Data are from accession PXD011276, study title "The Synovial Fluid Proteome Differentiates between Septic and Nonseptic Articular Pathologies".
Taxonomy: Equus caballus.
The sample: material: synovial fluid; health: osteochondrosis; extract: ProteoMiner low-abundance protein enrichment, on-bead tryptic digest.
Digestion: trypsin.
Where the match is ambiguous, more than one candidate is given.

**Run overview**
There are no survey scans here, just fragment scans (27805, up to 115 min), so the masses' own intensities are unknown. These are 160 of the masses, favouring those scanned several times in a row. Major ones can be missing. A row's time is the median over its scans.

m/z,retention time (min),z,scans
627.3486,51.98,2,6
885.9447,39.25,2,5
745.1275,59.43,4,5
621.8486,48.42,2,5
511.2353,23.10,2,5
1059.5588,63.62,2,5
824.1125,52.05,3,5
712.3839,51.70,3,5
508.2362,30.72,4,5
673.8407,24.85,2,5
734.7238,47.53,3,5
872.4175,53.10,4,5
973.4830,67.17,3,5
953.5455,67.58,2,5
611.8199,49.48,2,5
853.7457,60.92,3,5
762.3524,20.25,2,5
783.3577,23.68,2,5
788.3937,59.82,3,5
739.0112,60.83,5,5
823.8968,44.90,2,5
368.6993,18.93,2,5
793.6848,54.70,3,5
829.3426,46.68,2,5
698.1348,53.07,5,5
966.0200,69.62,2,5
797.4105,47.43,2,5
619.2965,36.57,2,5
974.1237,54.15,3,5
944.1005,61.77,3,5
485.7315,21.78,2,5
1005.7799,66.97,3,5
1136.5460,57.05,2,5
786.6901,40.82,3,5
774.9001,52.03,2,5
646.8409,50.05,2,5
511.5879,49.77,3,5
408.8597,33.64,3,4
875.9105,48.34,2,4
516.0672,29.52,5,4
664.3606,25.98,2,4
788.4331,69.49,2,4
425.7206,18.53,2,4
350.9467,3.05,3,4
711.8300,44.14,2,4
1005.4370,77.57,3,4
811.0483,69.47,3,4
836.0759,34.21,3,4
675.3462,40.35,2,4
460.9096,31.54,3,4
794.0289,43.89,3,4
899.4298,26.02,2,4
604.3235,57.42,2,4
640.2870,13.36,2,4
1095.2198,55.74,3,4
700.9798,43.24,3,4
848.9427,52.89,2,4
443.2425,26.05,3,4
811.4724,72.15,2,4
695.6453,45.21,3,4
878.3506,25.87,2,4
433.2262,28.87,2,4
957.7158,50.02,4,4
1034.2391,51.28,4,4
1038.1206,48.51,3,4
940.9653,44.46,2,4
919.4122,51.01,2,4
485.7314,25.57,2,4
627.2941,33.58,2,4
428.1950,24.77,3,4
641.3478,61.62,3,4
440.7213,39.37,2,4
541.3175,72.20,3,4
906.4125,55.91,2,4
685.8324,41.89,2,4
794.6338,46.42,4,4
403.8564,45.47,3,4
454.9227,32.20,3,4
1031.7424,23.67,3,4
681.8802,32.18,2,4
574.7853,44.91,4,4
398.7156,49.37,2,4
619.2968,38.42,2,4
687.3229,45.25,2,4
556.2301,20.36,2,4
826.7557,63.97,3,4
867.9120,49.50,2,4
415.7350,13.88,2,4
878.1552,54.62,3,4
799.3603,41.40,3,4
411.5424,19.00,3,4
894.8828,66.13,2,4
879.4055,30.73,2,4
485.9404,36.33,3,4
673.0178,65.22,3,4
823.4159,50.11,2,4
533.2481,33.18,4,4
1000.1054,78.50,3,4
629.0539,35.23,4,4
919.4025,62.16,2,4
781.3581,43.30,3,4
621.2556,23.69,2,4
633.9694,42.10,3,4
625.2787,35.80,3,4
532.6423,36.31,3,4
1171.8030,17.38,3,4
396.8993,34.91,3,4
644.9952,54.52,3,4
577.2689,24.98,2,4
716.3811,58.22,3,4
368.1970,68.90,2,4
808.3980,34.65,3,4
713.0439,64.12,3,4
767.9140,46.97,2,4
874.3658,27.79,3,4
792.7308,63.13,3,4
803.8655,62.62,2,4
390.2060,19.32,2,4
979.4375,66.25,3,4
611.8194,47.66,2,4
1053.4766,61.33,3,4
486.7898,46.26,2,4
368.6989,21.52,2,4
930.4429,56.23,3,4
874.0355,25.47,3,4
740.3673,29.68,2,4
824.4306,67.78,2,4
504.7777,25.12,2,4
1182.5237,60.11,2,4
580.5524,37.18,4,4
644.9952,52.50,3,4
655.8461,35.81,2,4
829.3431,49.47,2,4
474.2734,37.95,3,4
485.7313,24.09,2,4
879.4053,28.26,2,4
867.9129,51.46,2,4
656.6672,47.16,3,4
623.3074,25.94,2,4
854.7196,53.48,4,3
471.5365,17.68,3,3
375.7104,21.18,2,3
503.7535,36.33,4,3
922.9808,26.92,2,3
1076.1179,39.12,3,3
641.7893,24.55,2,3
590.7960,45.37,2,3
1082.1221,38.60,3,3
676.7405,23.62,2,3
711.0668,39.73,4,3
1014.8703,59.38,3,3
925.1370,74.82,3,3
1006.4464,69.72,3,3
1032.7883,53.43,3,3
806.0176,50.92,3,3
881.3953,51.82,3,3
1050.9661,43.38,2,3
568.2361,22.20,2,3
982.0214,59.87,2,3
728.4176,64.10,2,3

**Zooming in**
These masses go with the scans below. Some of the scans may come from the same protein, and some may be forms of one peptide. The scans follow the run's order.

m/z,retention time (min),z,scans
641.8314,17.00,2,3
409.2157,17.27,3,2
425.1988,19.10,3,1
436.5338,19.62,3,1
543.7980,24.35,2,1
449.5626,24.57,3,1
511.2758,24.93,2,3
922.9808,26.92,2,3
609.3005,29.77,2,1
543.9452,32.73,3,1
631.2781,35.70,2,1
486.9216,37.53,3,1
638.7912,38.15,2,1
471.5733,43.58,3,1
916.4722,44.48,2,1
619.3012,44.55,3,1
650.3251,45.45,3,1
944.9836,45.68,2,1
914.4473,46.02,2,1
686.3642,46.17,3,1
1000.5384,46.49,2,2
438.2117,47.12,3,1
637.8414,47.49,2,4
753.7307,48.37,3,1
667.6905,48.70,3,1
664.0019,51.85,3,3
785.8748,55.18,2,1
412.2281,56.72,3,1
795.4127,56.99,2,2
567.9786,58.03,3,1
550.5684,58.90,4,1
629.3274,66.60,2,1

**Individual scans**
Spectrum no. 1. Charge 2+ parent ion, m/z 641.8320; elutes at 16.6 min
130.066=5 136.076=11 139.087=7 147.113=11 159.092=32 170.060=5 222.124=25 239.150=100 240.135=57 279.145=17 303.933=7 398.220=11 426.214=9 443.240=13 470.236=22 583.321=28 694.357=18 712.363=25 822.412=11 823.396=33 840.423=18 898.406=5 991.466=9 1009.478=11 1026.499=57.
Labelled peaks: 147.11 = y1, 470.24 = y3, 583.32 = y4, 712.36 = y5, 840.42 = y6, 1026.50 = y7, 443.24 = b3, 694.36 = y5-H2O, 822.41 = y6-H2O, 823.40 = y6-NH3, 1009.48 = y7-NH3, 239.15 = b2-H2O, 240.14 = b2-NH3, 426.21 = b3-NH3, 159.09 = imm. W
Best hit: QKWQELH(+57.02)EK (55%); else QKWQELHE(+57.02)K (20%)
Localization is not certain.

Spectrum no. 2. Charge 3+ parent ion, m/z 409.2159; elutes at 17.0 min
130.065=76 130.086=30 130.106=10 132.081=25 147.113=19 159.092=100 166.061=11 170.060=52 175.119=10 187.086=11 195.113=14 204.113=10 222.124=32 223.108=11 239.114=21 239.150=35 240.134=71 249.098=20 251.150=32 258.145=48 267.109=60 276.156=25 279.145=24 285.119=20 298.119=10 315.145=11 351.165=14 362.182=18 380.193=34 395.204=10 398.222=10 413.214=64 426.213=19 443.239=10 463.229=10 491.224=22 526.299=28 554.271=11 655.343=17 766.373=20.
Labelled peaks: 147.11 = y1, 276.16 = y2, 413.21 = y3, 526.30 = y4, 655.34 = y5, 443.24 = b3, 222.12 = b3 2+, 130.09 = y1-NH3, 258.15 = y2-H2O, 395.20 = y3-H2O, 766.37 = y6-NH3, 239.15 = b2-H2O, 240.13 = b2-NH3, 426.21 = b3-NH3, 554.27 = b4-NH3, 239.11 = internal HE-CO, 249.10 = internal HE-H2O, 251.15 = internal LH, 267.11 = internal HE, 315.15 = internal WQ, 362.18 = internal ELH-H2O, 380.19 = internal ELH, 159.09 = imm. W
Best hit: QKWQELHEK (99%)

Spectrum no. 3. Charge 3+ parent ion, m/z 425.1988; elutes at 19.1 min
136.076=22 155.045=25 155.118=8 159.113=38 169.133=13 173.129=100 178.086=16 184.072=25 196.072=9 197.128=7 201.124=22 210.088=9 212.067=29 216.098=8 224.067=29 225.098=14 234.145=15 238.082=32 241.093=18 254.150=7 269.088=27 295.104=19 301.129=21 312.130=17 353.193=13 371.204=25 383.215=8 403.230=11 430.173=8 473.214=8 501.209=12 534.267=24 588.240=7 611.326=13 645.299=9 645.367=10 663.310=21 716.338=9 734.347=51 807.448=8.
Labelled peaks: 234.15 = y2, 371.20 = y3, 534.27 = y4, 663.31 = y5, 734.35 = y6, 155.05 = b2, 212.07 = b3, 269.09 = b4, 353.19 = y3-H2O, 645.30 = y5-H2O, 716.34 = y6-H2O, 184.07 = a3, 241.09 = a4, 216.10 = internal GAS, 430.17 = internal EYH, 501.21 = internal AEYH, 136.08 = imm. Y
Best hit: D(-18.01)GGGASLAEYHSK (85%)

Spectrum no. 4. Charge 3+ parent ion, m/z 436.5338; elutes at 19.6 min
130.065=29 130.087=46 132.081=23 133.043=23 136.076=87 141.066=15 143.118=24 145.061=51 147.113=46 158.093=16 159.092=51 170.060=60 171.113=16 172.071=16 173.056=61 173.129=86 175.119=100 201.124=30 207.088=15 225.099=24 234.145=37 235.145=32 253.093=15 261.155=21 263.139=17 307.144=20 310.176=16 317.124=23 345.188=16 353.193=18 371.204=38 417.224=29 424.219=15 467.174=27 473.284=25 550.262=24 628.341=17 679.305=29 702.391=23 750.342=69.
Labelled peaks: -
Best hit: no reliable match

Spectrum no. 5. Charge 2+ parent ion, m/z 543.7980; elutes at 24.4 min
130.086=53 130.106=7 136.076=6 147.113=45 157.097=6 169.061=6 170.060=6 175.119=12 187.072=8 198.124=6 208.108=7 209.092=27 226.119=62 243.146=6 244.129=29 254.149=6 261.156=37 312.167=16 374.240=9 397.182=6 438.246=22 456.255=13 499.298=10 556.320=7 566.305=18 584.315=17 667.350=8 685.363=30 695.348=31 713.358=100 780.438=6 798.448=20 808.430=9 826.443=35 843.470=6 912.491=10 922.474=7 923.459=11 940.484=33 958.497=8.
Labelled peaks: 147.11 = y1, 261.16 = y2, 374.24 = y3, 187.07 = b2, 456.26 = b4, 584.32 = b5, 713.36 = b6, 826.44 = b7, 940.48 = b8, 130.09 = y1-NH3, 243.15 = y2-H2O, 244.13 = y2-NH3, 169.06 = b2-H2O, 438.25 = b4-H2O, 566.31 = b5-H2O, 695.35 = b6-H2O, 808.43 = b7-H2O, 922.47 = b8-H2O, 923.46 = b8-NH3, 556.32 = a5, 685.36 = a6, 798.45 = a7, 912.49 = a8
Best hit: EGLRQELNK (99%)

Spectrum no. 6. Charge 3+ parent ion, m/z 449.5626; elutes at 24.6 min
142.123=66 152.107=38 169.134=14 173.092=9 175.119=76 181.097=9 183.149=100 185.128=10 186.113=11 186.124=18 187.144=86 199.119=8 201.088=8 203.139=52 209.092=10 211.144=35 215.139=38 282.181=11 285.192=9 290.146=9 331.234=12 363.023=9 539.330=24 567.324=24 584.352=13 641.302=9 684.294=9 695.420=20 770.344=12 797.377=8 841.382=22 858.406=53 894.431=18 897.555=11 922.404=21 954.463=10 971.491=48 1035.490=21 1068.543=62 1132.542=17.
Labelled peaks: 175.12 = y1, 290.15 = y2, 922.40 = y7, 1035.49 = y8, 1132.54 = y9, 215.14 = b2, 858.41 = y7-CH4SO, 971.49 = y8-CH4SO, 1068.54 = y9-CH4SO, 187.14 = a2, 282.18 = internal PLA
Best hit: LTPLAEEM(+15.99)RDR (99%)

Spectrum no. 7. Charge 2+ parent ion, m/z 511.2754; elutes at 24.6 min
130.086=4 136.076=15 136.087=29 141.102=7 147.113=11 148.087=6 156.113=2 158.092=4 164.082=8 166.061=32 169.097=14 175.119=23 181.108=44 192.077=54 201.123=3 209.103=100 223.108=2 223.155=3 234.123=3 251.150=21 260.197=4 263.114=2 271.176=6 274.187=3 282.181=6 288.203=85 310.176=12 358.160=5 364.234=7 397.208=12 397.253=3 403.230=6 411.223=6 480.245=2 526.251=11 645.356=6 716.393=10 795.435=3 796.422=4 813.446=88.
Labelled peaks: 175.12 = y1, 288.20 = y2, 403.23 = y3, 645.36 = y5, 716.39 = y6, 813.45 = y7, 209.10 = b2, 158.09 = y1-NH3, 271.18 = y2-NH3, 795.44 = y7-H2O, 796.42 = y7-NH3, 181.11 = a2, 141.10 = internal PA-CO, 169.10 = internal PA, 282.18 = internal PAL, 358.16 = internal LED, 411.22 = internal PALE, 526.25 = internal PALED
Best hit: AHPALEDLR (99%)

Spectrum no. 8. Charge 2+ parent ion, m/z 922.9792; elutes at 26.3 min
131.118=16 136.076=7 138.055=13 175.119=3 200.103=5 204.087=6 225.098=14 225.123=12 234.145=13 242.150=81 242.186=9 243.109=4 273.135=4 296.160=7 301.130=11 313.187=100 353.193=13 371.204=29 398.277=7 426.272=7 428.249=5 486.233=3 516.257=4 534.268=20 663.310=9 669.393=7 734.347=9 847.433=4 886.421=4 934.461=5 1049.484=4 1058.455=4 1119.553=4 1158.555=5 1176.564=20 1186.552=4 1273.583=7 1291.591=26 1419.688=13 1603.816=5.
Compared with scan 3, this peptide measures about 571.37 Da heavier. Shared peaks include scan 3's y2, y3, y4, y5 and y6.
Labelled peaks: 234.15 = y2, 371.20 = y3, 534.27 = y4, 663.31 = y5, 734.35 = y6, 847.43 = y7, 934.46 = y8, 1119.55 = y11, 1176.56 = y12, 1291.59 = y13, 1419.69 = y14, 1603.82 = y16, 242.15 = b2, 313.19 = b3, 426.27 = b4, 669.39 = b6, 353.19 = y3-H2O, 516.26 = y4-H2O, 1158.56 = y12-H2O, 1273.58 = y13-H2O, 225.12 = b2-NH3, 296.16 = b3-NH3, 398.28 = a4, 200.10 = internal QA, 225.10 = internal HS, 242.19 = internal LK, 243.11 = internal GGGA, 273.14 = internal YH-CO, 301.13 = internal YH, 428.25 = internal ALKD, 136.08 = imm. Y
Best hit: LQALKDGGGASLAEYHSK (99%)

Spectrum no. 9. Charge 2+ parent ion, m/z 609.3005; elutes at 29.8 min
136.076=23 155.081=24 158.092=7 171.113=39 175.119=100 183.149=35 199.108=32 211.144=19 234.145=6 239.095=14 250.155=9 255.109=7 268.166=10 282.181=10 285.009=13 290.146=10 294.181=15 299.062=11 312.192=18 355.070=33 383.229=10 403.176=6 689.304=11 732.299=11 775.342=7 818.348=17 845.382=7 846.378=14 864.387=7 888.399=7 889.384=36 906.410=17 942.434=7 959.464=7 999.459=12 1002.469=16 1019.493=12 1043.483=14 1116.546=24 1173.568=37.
Compared with scan 6, the neutral mass is about 129.08 Da lighter. Recurring here: that scan's y1 and y2. Shifted by that mass: scan 6's y8 to 906.41 (y7 here).
Labelled peaks: 175.12 = y1, 290.15 = y2, 906.41 = y7, 1019.49 = y8, 1116.55 = y9, 199.11 = b2, 312.19 = b3, 383.23 = b4, 1043.48 = b9, 158.09 = y1-NH3, 689.30 = y5-NH3, 818.35 = y6-NH3, 888.40 = y7-H2O, 889.38 = y7-NH3, 1002.47 = y8-NH3, 294.18 = b3-H2O, 171.11 = a2, 183.15 = internal PL-CO, 211.14 = internal PL, 282.18 = internal PLA, 403.18 = internal MRD
Best hit: TPLAEEMRDR (99%)

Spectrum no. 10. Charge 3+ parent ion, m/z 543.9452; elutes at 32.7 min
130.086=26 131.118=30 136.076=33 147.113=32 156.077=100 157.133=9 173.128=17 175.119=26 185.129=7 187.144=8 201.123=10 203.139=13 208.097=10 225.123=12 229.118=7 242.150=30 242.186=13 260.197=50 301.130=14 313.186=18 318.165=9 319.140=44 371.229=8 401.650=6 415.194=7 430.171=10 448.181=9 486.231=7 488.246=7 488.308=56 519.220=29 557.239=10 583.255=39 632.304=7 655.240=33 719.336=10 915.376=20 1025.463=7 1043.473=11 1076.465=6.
Relative to scan 8, the neutral mass is about 215.13 Da lighter. Recurring here: scan 8's b2 and b3. Moved by the same mass: that scan's y3 to 156.08 (y1 here), y4 to 319.14 (y2 here), y5 to 448.18 (y3 here), y6 to 519.22 (y4 here), y7 to 632.30 (y5 here).
Labelled peaks: 156.08 = y1, 319.14 = y2, 448.18 = y3, 519.22 = y4, 632.30 = y5, 719.34 = y6, 1076.47 = y11, 242.15 = b2, 313.19 = b3, 301.13 = y2-H2O, 430.17 = y3-H2O, 415.19 = y8-H2O 2+, 225.12 = b2-NH3, 136.08 = imm. Y
Best hit: LQALKDGGGASLAEYH (99%)

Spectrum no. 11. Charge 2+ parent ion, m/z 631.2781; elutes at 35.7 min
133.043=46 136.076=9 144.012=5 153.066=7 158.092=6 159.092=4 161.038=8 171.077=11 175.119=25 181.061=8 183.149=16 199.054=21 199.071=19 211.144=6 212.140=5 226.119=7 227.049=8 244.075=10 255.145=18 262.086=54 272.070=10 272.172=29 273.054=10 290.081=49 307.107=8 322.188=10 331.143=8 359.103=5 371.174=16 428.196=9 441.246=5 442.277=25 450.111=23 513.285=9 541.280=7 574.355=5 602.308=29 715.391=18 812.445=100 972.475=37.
Labelled peaks: 175.12 = y1, 272.17 = y2, 442.28 = y4, 602.31 = y5, 715.39 = y6, 812.45 = y7, 972.48 = y8, 290.08 = b2, 450.11 = b3, 158.09 = y1-NH3, 255.15 = y2-NH3, 272.07 = b2-H2O, 133.04 = a1, 262.09 = a2, 183.15 = internal PL-CO, 211.14 = internal PL, 331.14 = internal LC(+57.02)G, 371.17 = internal C(+57.02)PL, 428.20 = internal PLC(+57.02)G, 541.28 = internal PLC(+57.02)GL
Best hit: C(+57.02)EC(+57.02)PLC(+57.02)GLPR (99%)

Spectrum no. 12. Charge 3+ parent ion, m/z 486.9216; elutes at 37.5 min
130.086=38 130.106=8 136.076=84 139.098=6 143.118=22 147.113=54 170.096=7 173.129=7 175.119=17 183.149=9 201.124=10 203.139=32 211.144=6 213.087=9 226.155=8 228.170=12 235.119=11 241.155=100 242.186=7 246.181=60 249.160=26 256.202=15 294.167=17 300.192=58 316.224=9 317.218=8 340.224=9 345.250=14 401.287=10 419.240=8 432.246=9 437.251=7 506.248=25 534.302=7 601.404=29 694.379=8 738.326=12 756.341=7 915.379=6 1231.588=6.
Labelled peaks: 147.11 = y1, 246.18 = y2, 317.22 = y3, 432.25 = y4, 694.38 = y6, 1231.59 = y11, 228.17 = b2, 130.09 = y1-NH3, 300.19 = y3-NH3, 211.14 = b2-NH3, 173.13 = internal TV-CO, 201.12 = internal TV, 136.08 = imm. Y
Best hit: VKDLATVYVDAVK with a calcium ion in place of two protons (+37.947 Da) (unlocalised) (90%)

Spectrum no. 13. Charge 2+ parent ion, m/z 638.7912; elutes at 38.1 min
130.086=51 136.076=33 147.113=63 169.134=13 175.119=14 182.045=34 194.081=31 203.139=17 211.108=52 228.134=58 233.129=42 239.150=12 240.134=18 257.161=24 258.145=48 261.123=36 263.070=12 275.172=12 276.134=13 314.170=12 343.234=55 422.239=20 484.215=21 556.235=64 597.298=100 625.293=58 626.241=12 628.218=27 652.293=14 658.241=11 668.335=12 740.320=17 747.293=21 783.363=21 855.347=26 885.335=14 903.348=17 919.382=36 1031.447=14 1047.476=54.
Labelled peaks: -
Best hit: no confident match

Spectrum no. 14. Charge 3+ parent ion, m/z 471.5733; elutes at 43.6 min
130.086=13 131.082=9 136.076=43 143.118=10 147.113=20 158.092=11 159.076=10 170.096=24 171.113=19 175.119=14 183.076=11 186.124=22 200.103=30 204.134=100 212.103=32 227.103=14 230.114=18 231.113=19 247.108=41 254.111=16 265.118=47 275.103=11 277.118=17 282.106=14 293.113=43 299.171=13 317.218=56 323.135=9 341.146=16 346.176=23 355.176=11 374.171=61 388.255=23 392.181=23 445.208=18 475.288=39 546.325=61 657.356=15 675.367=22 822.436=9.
Labelled peaks: 147.11 = y1, 204.13 = y2, 317.22 = y3, 388.26 = y4, 475.29 = y5, 546.33 = y6, 675.37 = y7, 822.44 = y8, 293.11 = b2, 392.18 = b3, 130.09 = y1-NH3, 186.12 = y2-H2O, 657.36 = y7-H2O, 275.10 = b2-H2O, 374.17 = b3-H2O, 445.21 = b4-H2O, 265.12 = a2, 131.08 = internal AS-CO, 143.12 = internal VA-CO, 159.08 = internal AS, 171.11 = internal VA, 200.10 = internal AQ, 212.10 = internal ASA-H2O, 230.11 = internal ASA, 277.12 = internal FE, 299.17 = internal VAQ, 136.08 = imm. Y
Best hit: EYVAQFEASALGK (99%)

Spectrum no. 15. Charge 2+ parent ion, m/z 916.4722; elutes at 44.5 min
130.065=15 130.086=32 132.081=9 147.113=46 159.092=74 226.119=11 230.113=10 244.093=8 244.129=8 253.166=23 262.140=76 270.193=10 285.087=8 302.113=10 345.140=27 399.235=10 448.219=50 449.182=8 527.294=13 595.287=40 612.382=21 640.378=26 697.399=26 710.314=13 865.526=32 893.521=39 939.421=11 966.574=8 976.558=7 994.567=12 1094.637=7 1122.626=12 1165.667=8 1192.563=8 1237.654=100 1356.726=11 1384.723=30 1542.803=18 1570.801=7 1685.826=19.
Labelled peaks: 147.11 = y1, 262.14 = y2, 448.22 = y3, 595.29 = y4, 710.31 = y5, 939.42 = y7, 1192.56 = y10, 270.19 = b2, 399.24 = b3, 527.29 = b4, 640.38 = b5, 697.40 = b6, 893.52 = b8, 994.57 = b9, 1122.63 = b10, 1237.65 = b11, 1384.72 = b12, 1570.80 = b13, 1685.83 = b14, 130.09 = y1-NH3, 244.13 = y2-H2O, 253.17 = b2-NH3, 976.56 = b9-H2O, 612.38 = a5, 865.53 = a8, 966.57 = a9, 1094.64 = a10, 1356.73 = a12, 1542.80 = a13, 230.11 = internal TQ, 244.09 = internal QD, 302.11 = internal WD, 345.14 = internal TQD, 449.18 = internal DFW, 159.09 = imm. W
Best hit: LREQLGPVTQDFWDK (99%)

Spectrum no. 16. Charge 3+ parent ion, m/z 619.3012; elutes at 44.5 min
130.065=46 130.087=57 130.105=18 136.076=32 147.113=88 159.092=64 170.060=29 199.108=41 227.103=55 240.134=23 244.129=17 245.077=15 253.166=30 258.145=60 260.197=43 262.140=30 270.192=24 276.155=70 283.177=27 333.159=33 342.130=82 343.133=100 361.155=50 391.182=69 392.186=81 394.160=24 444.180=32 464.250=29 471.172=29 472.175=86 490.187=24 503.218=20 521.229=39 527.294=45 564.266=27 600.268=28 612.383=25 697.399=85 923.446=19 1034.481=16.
Labelled peaks: -
Best hit: no reliable match

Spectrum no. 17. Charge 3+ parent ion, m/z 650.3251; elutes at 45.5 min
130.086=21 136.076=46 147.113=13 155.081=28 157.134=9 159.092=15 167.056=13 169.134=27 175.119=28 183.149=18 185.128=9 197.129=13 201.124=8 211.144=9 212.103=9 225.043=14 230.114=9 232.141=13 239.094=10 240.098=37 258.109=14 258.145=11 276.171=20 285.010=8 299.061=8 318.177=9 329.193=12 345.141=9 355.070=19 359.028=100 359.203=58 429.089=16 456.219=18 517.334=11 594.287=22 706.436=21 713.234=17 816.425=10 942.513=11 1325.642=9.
Labelled peaks: 147.11 = y1, 517.33 = y4, 1325.64 = y10, 258.11 = b2, 130.09 = y1-NH3, 258.15 = y2-H2O, 816.43 = y6-H2O, 240.10 = b2-H2O, 230.11 = a2, 159.09 = imm. W
Best hit: EQLGPVTQDFW(+15.99)DKLEK (35%)

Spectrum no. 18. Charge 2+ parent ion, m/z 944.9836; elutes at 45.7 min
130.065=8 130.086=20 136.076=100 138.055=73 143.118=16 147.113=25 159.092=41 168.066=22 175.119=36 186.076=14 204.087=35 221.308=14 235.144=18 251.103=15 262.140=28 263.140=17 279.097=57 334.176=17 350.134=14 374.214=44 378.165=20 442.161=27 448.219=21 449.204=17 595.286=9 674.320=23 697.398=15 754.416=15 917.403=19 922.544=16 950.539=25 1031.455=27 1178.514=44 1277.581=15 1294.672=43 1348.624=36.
Labelled peaks: 147.11 = y1, 262.14 = y2, 448.22 = y3, 595.29 = y4, 697.40 = b5, 754.42 = b6, 950.54 = b8, 1294.67 = b11, 130.09 = y1-NH3, 143.12 = a1, 922.54 = a8, 159.09 = imm. W
Best hit: (+57.02)-LREQLGPVTQDFWDK (30%); else LRE(+57.02)QLGPVTQDFWDK (20%)
Localization is not certain.

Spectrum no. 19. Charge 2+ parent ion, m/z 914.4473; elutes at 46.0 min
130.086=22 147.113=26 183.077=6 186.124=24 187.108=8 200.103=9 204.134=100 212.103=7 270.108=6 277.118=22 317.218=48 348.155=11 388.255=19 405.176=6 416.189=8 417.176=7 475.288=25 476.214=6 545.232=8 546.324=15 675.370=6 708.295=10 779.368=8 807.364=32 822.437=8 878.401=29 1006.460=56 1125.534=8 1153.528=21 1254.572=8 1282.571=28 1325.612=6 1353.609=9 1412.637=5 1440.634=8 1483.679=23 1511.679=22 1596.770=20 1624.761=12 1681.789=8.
Relative to scan 14, the neutral mass is about 415.18 Da heavier. The peaks in common include scan 14's y1, y2, y3, y4, y5, y6, y7 and y8. Shifted by that mass: scan 14's b2 to 708.30 (b6 here), b3 to 807.36 (b7 here).
Labelled peaks: 147.11 = y1, 204.13 = y2, 317.22 = y3, 388.26 = y4, 475.29 = y5, 546.32 = y6, 675.37 = y7, 822.44 = y8, 416.19 = b4, 545.23 = b5, 708.30 = b6, 807.36 = b7, 878.40 = b8, 1006.46 = b9, 1153.53 = b10, 1282.57 = b11, 1353.61 = b12, 1440.63 = b13, 1511.68 = b14, 1624.76 = b15, 1681.79 = b16, 130.09 = y1-NH3, 186.12 = y2-H2O, 187.11 = y2-NH3, 779.37 = a7, 1125.53 = a10, 1254.57 = a11, 1325.61 = a12, 1412.64 = a13, 1483.68 = a14, 1596.77 = a15, 200.10 = internal AQ, 277.12 = internal FE, 348.16 = internal FEA, 405.18 = internal QFE, 476.21 = internal AQFE
Best hit: DSGREYVAQFEASALGK (99%)

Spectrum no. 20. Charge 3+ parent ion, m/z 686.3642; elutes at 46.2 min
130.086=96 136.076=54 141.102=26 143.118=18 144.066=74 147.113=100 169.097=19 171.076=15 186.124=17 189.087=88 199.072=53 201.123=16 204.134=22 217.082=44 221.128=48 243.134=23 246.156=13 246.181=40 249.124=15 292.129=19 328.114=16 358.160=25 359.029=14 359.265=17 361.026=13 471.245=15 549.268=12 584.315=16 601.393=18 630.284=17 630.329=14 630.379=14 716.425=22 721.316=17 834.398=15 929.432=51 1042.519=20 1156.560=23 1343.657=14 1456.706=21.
Labelled peaks: 147.11 = y1, 246.18 = y2, 359.27 = y3, 601.39 = y5, 716.43 = y6, 217.08 = b2, 929.43 = b8, 1042.52 = b9, 1156.56 = b10, 1456.71 = b12, 130.09 = y1-NH3, 199.07 = b2-H2O, 328.11 = b3-H2O, 189.09 = a2, 243.13 = internal EL, 358.16 = internal DLE, 471.25 = internal DLEL
Best hit: DTEGLRQELNK(+57.02)DLELVK (40%)

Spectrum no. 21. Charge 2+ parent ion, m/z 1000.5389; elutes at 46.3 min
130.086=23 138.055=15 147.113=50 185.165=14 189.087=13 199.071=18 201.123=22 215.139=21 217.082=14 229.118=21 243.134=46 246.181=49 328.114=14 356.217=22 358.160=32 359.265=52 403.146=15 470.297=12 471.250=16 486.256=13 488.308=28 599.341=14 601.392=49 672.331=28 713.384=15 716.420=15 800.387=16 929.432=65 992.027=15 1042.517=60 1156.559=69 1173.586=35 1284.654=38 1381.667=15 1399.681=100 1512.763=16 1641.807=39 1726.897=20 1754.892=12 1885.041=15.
Labelled peaks: 147.11 = y1, 246.18 = y2, 359.27 = y3, 488.31 = y4, 601.39 = y5, 716.42 = y6, 1885.04 = y16, 217.08 = b2, 403.15 = b4, 672.33 = b6, 800.39 = b7, 929.43 = b8, 1042.52 = b9, 1156.56 = b10, 1284.65 = b11, 1399.68 = b12, 1512.76 = b13, 1641.81 = b14, 1754.89 = b15, 130.09 = y1-NH3, 470.30 = y4-H2O, 199.07 = b2-H2O, 328.11 = b3-H2O, 1381.67 = b12-H2O, 189.09 = a2, 1726.90 = a15, 992.03 = precursor-NH3 2+, 201.12 = internal DL-CO, 215.14 = internal EL-CO, 229.12 = internal DL, 243.13 = internal EL, 356.22 = internal LEL, 358.16 = internal DLE, 486.26 = internal KDLE
Best hit: DTEGLRQELNKDLELVK (99%)

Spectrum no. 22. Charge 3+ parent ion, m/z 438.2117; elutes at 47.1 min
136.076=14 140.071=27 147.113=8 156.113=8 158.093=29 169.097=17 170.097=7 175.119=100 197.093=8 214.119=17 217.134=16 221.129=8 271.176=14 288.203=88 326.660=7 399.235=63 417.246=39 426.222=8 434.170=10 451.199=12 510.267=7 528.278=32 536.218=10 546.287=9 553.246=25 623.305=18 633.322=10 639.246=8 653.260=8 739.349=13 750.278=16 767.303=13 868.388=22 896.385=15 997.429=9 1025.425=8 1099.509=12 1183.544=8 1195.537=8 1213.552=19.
Labelled peaks: -
Best hit: no peptide assigned

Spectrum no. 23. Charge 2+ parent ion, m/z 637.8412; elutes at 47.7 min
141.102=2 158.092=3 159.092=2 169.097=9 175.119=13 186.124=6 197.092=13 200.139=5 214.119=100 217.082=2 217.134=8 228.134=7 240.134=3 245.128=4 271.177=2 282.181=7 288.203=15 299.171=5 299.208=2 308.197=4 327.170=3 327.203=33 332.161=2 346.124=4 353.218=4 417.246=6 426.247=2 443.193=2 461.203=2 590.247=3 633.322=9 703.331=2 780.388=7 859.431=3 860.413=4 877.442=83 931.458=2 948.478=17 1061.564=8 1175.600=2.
Labelled peaks: 175.12 = y1, 288.20 = y2, 417.25 = y3, 633.32 = y5, 780.39 = y6, 877.44 = y7, 948.48 = y8, 1061.56 = y9, 1175.60 = y10, 214.12 = b2, 327.20 = b3, 158.09 = y1-NH3, 271.18 = y2-NH3, 859.43 = y7-H2O, 860.41 = y7-NH3, 931.46 = y8-NH3, 197.09 = b2-NH3, 186.12 = a2, 299.21 = a3, 141.10 = internal AP-CO, 169.10 = internal AP, 200.14 = internal NL-CO, 217.08 = internal SE, 217.13 = internal PF-CO, 228.13 = internal NL, 245.13 = internal PF, 282.18 = internal LAP, 299.17 = internal NLA, 332.16 = internal PFS, 346.12 = internal SEE, 461.20 = internal PFSE, 590.25 = internal PFSEE, 703.33 = internal PFSEEL
Best hit: VNLAPFSEELR (99%)

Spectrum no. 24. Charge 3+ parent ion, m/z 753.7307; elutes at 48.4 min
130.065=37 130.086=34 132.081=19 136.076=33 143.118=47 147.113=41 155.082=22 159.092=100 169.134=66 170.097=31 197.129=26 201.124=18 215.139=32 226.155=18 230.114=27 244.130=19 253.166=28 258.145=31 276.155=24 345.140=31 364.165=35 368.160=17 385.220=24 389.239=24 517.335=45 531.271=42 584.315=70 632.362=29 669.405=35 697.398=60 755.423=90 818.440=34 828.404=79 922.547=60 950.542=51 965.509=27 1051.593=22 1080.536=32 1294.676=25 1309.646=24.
Labelled peaks: 147.11 = y1, 276.16 = y2, 389.24 = y3, 517.34 = y4, 632.36 = y5, 818.44 = y6, 965.51 = y7, 1080.54 = y8, 1309.65 = y10, 584.32 = b4, 697.40 = b5, 950.54 = b8, 1051.59 = b9, 1294.68 = b11, 130.09 = y1-NH3, 258.15 = y2-H2O, 253.17 = b2-NH3, 669.41 = a5, 922.55 = a8, 155.08 = internal GP, 169.13 = internal PV-CO, 197.13 = internal PV, 201.12 = internal VT, 230.11 = internal TQ, 244.13 = internal DK, 345.14 = internal TQD, 159.09 = imm. W
Best hit: LRE(+57.02)QLGPVTQDFWDKLEK (35%); else (+57.02)-LREQLGPVTQDFWDKLEK (25%)
Localization is not certain.

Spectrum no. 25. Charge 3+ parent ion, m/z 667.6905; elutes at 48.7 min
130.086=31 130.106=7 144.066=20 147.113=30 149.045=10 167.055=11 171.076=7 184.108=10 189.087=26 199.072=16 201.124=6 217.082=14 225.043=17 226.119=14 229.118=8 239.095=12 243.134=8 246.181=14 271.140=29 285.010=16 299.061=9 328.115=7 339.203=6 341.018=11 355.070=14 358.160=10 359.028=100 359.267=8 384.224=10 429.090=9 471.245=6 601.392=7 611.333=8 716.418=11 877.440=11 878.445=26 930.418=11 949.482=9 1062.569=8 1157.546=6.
Against scan 21, the neutral mass is about 0.99 Da heavier. Recurring here: that scan's b2, y1, y2, y3, y5 and y6. Moved by the same mass: scan 21's b8 to 930.42, b10 to 1157.55.
Labelled peaks: 147.11 = y1, 246.18 = y2, 359.27 = y3, 601.39 = y5, 716.42 = y6, 217.08 = b2, 930.42 = b8, 1157.55 = b10, 878.45 = b15 2+, 130.09 = y1-NH3, 199.07 = b2-H2O, 328.12 = b3-H2O, 189.09 = a2, 358.16 = internal DLE, 471.25 = internal DLEL
Best hit: DTEGLRQ(+0.98)ELNKDLELVK (85%); else DTEGLRQELN(+0.98)KDLELVK (5%)
Localization is not certain.

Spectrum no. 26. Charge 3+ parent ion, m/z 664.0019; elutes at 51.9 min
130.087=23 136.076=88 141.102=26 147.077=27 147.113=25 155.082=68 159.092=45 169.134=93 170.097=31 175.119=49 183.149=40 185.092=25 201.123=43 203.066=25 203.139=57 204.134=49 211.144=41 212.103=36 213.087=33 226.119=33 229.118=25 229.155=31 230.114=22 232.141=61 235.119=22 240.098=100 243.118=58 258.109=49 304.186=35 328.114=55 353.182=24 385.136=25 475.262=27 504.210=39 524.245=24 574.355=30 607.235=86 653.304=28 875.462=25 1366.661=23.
Labelled peaks: 147.11 = y1, 574.36 = y4, 875.46 = y6, 1366.66 = y10, 258.11 = b2, 130.09 = y1-NH3, 240.10 = b2-H2O, 353.18 = b3-H2O, 230.11 = a2, 159.09 = imm. W
Best hit: EQLGPVTQDFWDK(+57.02)LEK (20%); else EQLGPVTQDFWDKLE(+57.02)K (20%)
Localization is not certain.

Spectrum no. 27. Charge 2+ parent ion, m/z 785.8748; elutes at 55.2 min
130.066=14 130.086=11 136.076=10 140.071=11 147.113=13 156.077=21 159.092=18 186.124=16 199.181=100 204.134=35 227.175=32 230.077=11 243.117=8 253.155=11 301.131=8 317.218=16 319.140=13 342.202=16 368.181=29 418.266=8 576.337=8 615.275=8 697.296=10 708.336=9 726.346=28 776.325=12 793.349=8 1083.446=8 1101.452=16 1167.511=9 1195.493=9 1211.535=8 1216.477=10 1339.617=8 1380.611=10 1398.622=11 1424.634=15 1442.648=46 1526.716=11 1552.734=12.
Labelled peaks: 147.11 = y1, 204.13 = y2, 317.22 = y3, 418.27 = y4, 576.34 = y6, 615.28 = y11 2+, 227.18 = b2, 342.20 = b3, 1424.63 = b13, 130.09 = y1-NH3, 186.12 = y2-H2O, 1211.54 = y11-H2O, 199.18 = a2, 230.08 = internal DN, 301.13 = internal NW, 159.09 = imm. W
Best hit: LLDNWDSLGTTLGK plus a calcium ion in place of two protons (+37.947 Da), site not determined (90%)

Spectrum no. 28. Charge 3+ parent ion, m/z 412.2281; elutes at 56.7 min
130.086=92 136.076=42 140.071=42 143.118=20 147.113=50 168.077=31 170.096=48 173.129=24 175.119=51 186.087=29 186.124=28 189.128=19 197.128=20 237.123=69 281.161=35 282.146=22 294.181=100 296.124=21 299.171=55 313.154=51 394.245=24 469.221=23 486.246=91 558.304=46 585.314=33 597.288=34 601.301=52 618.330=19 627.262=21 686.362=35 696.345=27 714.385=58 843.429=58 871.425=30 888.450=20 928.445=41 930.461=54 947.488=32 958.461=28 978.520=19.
Labelled peaks: 147.11 = y1, 186.09 = b2, 299.17 = b3, 888.45 = b8, 130.09 = y1-NH3, 168.08 = b2-H2O, 281.16 = b3-H2O, 282.15 = b3-NH3, 394.25 = b4-H2O, 871.43 = b8-NH3, 958.46 = b9-NH3
Best hit: QGLLPVLESLK + a calcium ion in place of two protons (+37.947 Da) (site open) (40%)

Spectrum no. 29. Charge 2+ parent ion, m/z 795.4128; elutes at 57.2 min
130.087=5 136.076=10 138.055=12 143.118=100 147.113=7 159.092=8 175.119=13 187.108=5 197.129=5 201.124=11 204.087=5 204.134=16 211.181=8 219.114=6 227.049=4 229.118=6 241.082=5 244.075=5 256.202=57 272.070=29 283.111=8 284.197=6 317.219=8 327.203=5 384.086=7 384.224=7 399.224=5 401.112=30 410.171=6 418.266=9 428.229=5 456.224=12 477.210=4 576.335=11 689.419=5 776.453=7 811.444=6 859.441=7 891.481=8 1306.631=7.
Against scan 27, the neutral mass is about 19.08 Da heavier. Recurring here: scan 27's y1, y2, y3, y4 and y6.
Labelled peaks: 147.11 = y1, 204.13 = y2, 317.22 = y3, 418.27 = y4, 576.34 = y6, 689.42 = y7, 776.45 = y8, 891.48 = y9, 1306.63 = y12, 284.20 = b2, 399.22 = b3, 130.09 = y1-NH3, 187.11 = y2-NH3, 143.12 = a1, 256.20 = a2, 201.12 = internal SL, 229.12 = internal LD, 159.09 = imm. W
Best hit: (+57.02)-LLDNWDSLGTTLGK (75%)

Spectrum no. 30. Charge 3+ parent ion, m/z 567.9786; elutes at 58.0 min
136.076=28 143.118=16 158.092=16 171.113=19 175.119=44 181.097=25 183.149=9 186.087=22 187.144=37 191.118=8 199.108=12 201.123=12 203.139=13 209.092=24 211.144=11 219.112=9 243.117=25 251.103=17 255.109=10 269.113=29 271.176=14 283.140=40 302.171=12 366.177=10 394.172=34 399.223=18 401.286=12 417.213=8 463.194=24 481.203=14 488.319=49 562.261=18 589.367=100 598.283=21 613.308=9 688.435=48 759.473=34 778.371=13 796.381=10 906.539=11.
Labelled peaks: 175.12 = y1, 401.29 = y3, 488.32 = y4, 589.37 = y5, 688.44 = y6, 759.47 = y7, 906.54 = y8, 598.28 = b6, 796.38 = b8, 158.09 = y1-NH3, 271.18 = y2-NH3, 209.09 = b2-H2O, 394.17 = b4-H2O, 481.20 = b5-H2O, 778.37 = b8-H2O, 199.11 = a2, 143.12 = internal AV-CO, 171.11 = internal AV, 186.09 = internal GQ, 191.12 = internal FA-CO, 201.12 = internal VT, 219.11 = internal FA, 283.14 = internal PGQ, 302.17 = internal TSL, 417.21 = internal PTFA
Best hit: EPGQSVPTFAVTSLLR (99%)

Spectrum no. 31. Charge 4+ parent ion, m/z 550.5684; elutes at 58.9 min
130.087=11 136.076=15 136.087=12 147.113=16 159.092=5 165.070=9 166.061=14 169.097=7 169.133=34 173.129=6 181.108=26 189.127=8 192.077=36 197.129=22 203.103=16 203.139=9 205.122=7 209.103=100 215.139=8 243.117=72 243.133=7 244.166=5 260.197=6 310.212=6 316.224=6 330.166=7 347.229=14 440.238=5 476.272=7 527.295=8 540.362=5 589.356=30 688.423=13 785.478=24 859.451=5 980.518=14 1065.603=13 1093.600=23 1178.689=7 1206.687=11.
Labelled peaks: 147.11 = y1, 260.20 = y2, 347.23 = y3, 476.27 = y4, 589.36 = y5, 688.42 = y6, 785.48 = y7, 209.10 = b2, 130.09 = y1-NH3, 181.11 = a2, 310.21 = internal LPV, 330.17 = internal LES
Best hit: AHPALEDLRQGLLPVLESLK (90%)

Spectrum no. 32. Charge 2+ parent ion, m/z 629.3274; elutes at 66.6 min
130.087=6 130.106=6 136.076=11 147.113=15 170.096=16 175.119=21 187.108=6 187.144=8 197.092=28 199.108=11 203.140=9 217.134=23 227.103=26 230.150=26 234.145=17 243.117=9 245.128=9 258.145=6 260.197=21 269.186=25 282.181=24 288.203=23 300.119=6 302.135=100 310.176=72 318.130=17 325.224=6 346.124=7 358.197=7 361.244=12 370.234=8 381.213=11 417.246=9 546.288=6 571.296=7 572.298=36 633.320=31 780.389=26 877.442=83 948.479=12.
Compared with scan 23, this peptide measures about 17.03 Da lighter. Shared peaks include scan 23's y1, y2, y3, y5, y6, y7 and y8. Shifted by that mass: scan 23's b2 to 197.09, b3 to 310.18.
Labelled peaks: 175.12 = y1, 288.20 = y2, 417.25 = y3, 546.29 = y4, 633.32 = y5, 780.39 = y6, 877.44 = y7, 948.48 = y8, 197.09 = b2, 310.18 = b3, 381.21 = b4, 282.18 = a3, 217.13 = internal PF-CO, 245.13 = internal PF, 346.12 = internal SEE
Best hit: VN(-17.03)LAPFSEELR (75%)

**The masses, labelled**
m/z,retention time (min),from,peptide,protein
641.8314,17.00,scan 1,QKWQELH(+57.02)EK (uncertain),"APOA1, if the peptide is right"
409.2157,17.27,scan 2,QKWQELHEK,APOA1
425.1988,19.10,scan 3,D(-18.01)GGGASLAEYHSK,APOA1
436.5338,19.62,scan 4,unassigned,-
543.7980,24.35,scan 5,EGLRQELNK,APOA1
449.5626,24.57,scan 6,LTPLAEEM(+15.99)RDR,APOA1
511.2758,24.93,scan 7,AHPALEDLR,APOA1
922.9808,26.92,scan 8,LQALKDGGGASLAEYHSK,APOA1
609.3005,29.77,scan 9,TPLAEEMRDR,APOA1
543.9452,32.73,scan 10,LQALKDGGGASLAEYH,APOA1
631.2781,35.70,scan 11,C(+57.02)EC(+57.02)PLC(+57.02)GLPR,Ig-like domain-containing protein (H9GZV1)
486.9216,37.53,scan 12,VKDLATVYVDAVK with a calcium ion in place of two protons (+37.947 Da); the site is not settled,APOA1
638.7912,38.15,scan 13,unassigned,-
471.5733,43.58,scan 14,EYVAQFEASALGK,APOA1
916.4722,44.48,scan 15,LREQLGPVTQDFWDK,APOA1
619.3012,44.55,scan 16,unassigned,-
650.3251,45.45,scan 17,EQLGPVTQDFW(+15.99)DKLEK (only a guess),"APOA1, if the peptide is right"
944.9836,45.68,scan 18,(+57.02)-LREQLGPVTQDFWDK (only a guess),"APOA1, if the peptide is right"
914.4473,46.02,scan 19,DSGREYVAQFEASALGK,APOA1
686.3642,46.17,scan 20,DTEGLRQELNK(+57.02)DLELVK (only a guess),"APOA1, if the peptide is right"
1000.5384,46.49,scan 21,DTEGLRQELNKDLELVK,APOA1
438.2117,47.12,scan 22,unassigned,-
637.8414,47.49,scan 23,VNLAPFSEELR,APOA1
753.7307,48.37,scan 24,LRE(+57.02)QLGPVTQDFWDKLEK (only a guess),"APOA1, if the peptide is right"
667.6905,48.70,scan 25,DTEGLRQ(+0.98)ELNKDLELVK (site uncertain),APOA1
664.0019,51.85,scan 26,EQLGPVTQDFWDK(+57.02)LEK (only a guess),"APOA1, if the peptide is right"
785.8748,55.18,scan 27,"LLDNWDSLGTTLGK plus a calcium ion in place of two protons (+37.947 Da), site not determined",APOA1
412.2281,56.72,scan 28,QGLLPVLESLK with a calcium ion in place of two protons (+37.947 Da) (unlocalised) (only a guess),"APOA1, if the peptide is right"
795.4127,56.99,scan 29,(+57.02)-LLDNWDSLGTTLGK (uncertain),"APOA1, if the peptide is right"
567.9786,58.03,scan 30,EPGQSVPTFAVTSLLR,Ig-like domain-containing protein (H9GZV1)
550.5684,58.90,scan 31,AHPALEDLRQGLLPVLESLK,APOA1
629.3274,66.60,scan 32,VN(-17.03)LAPFSEELR (uncertain),"APOA1, if the peptide is right"

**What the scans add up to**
- Scans 2, 3, 5, 6, 7, 8, 9, 10, 12, 14, 15, 19, 21, 23, 25, 27 and 31: 16 peptides of Apolipoprotein A-I (APOA1, A0A9L0RR06). These scans cover residues 34-63, 69-97, 101-117, 140-159, 169-179, 186-203 and 215-234 of its 251 residues. Scans 1, 17, 18, 20, 24, 26, 28, 29 and 32 may belong here too.
- Scans 11 and 30: 2 peptides of Ig-like domain-containing protein (H9GZV1). These scans cover residues 125-134 and 293-308 of its 362 residues.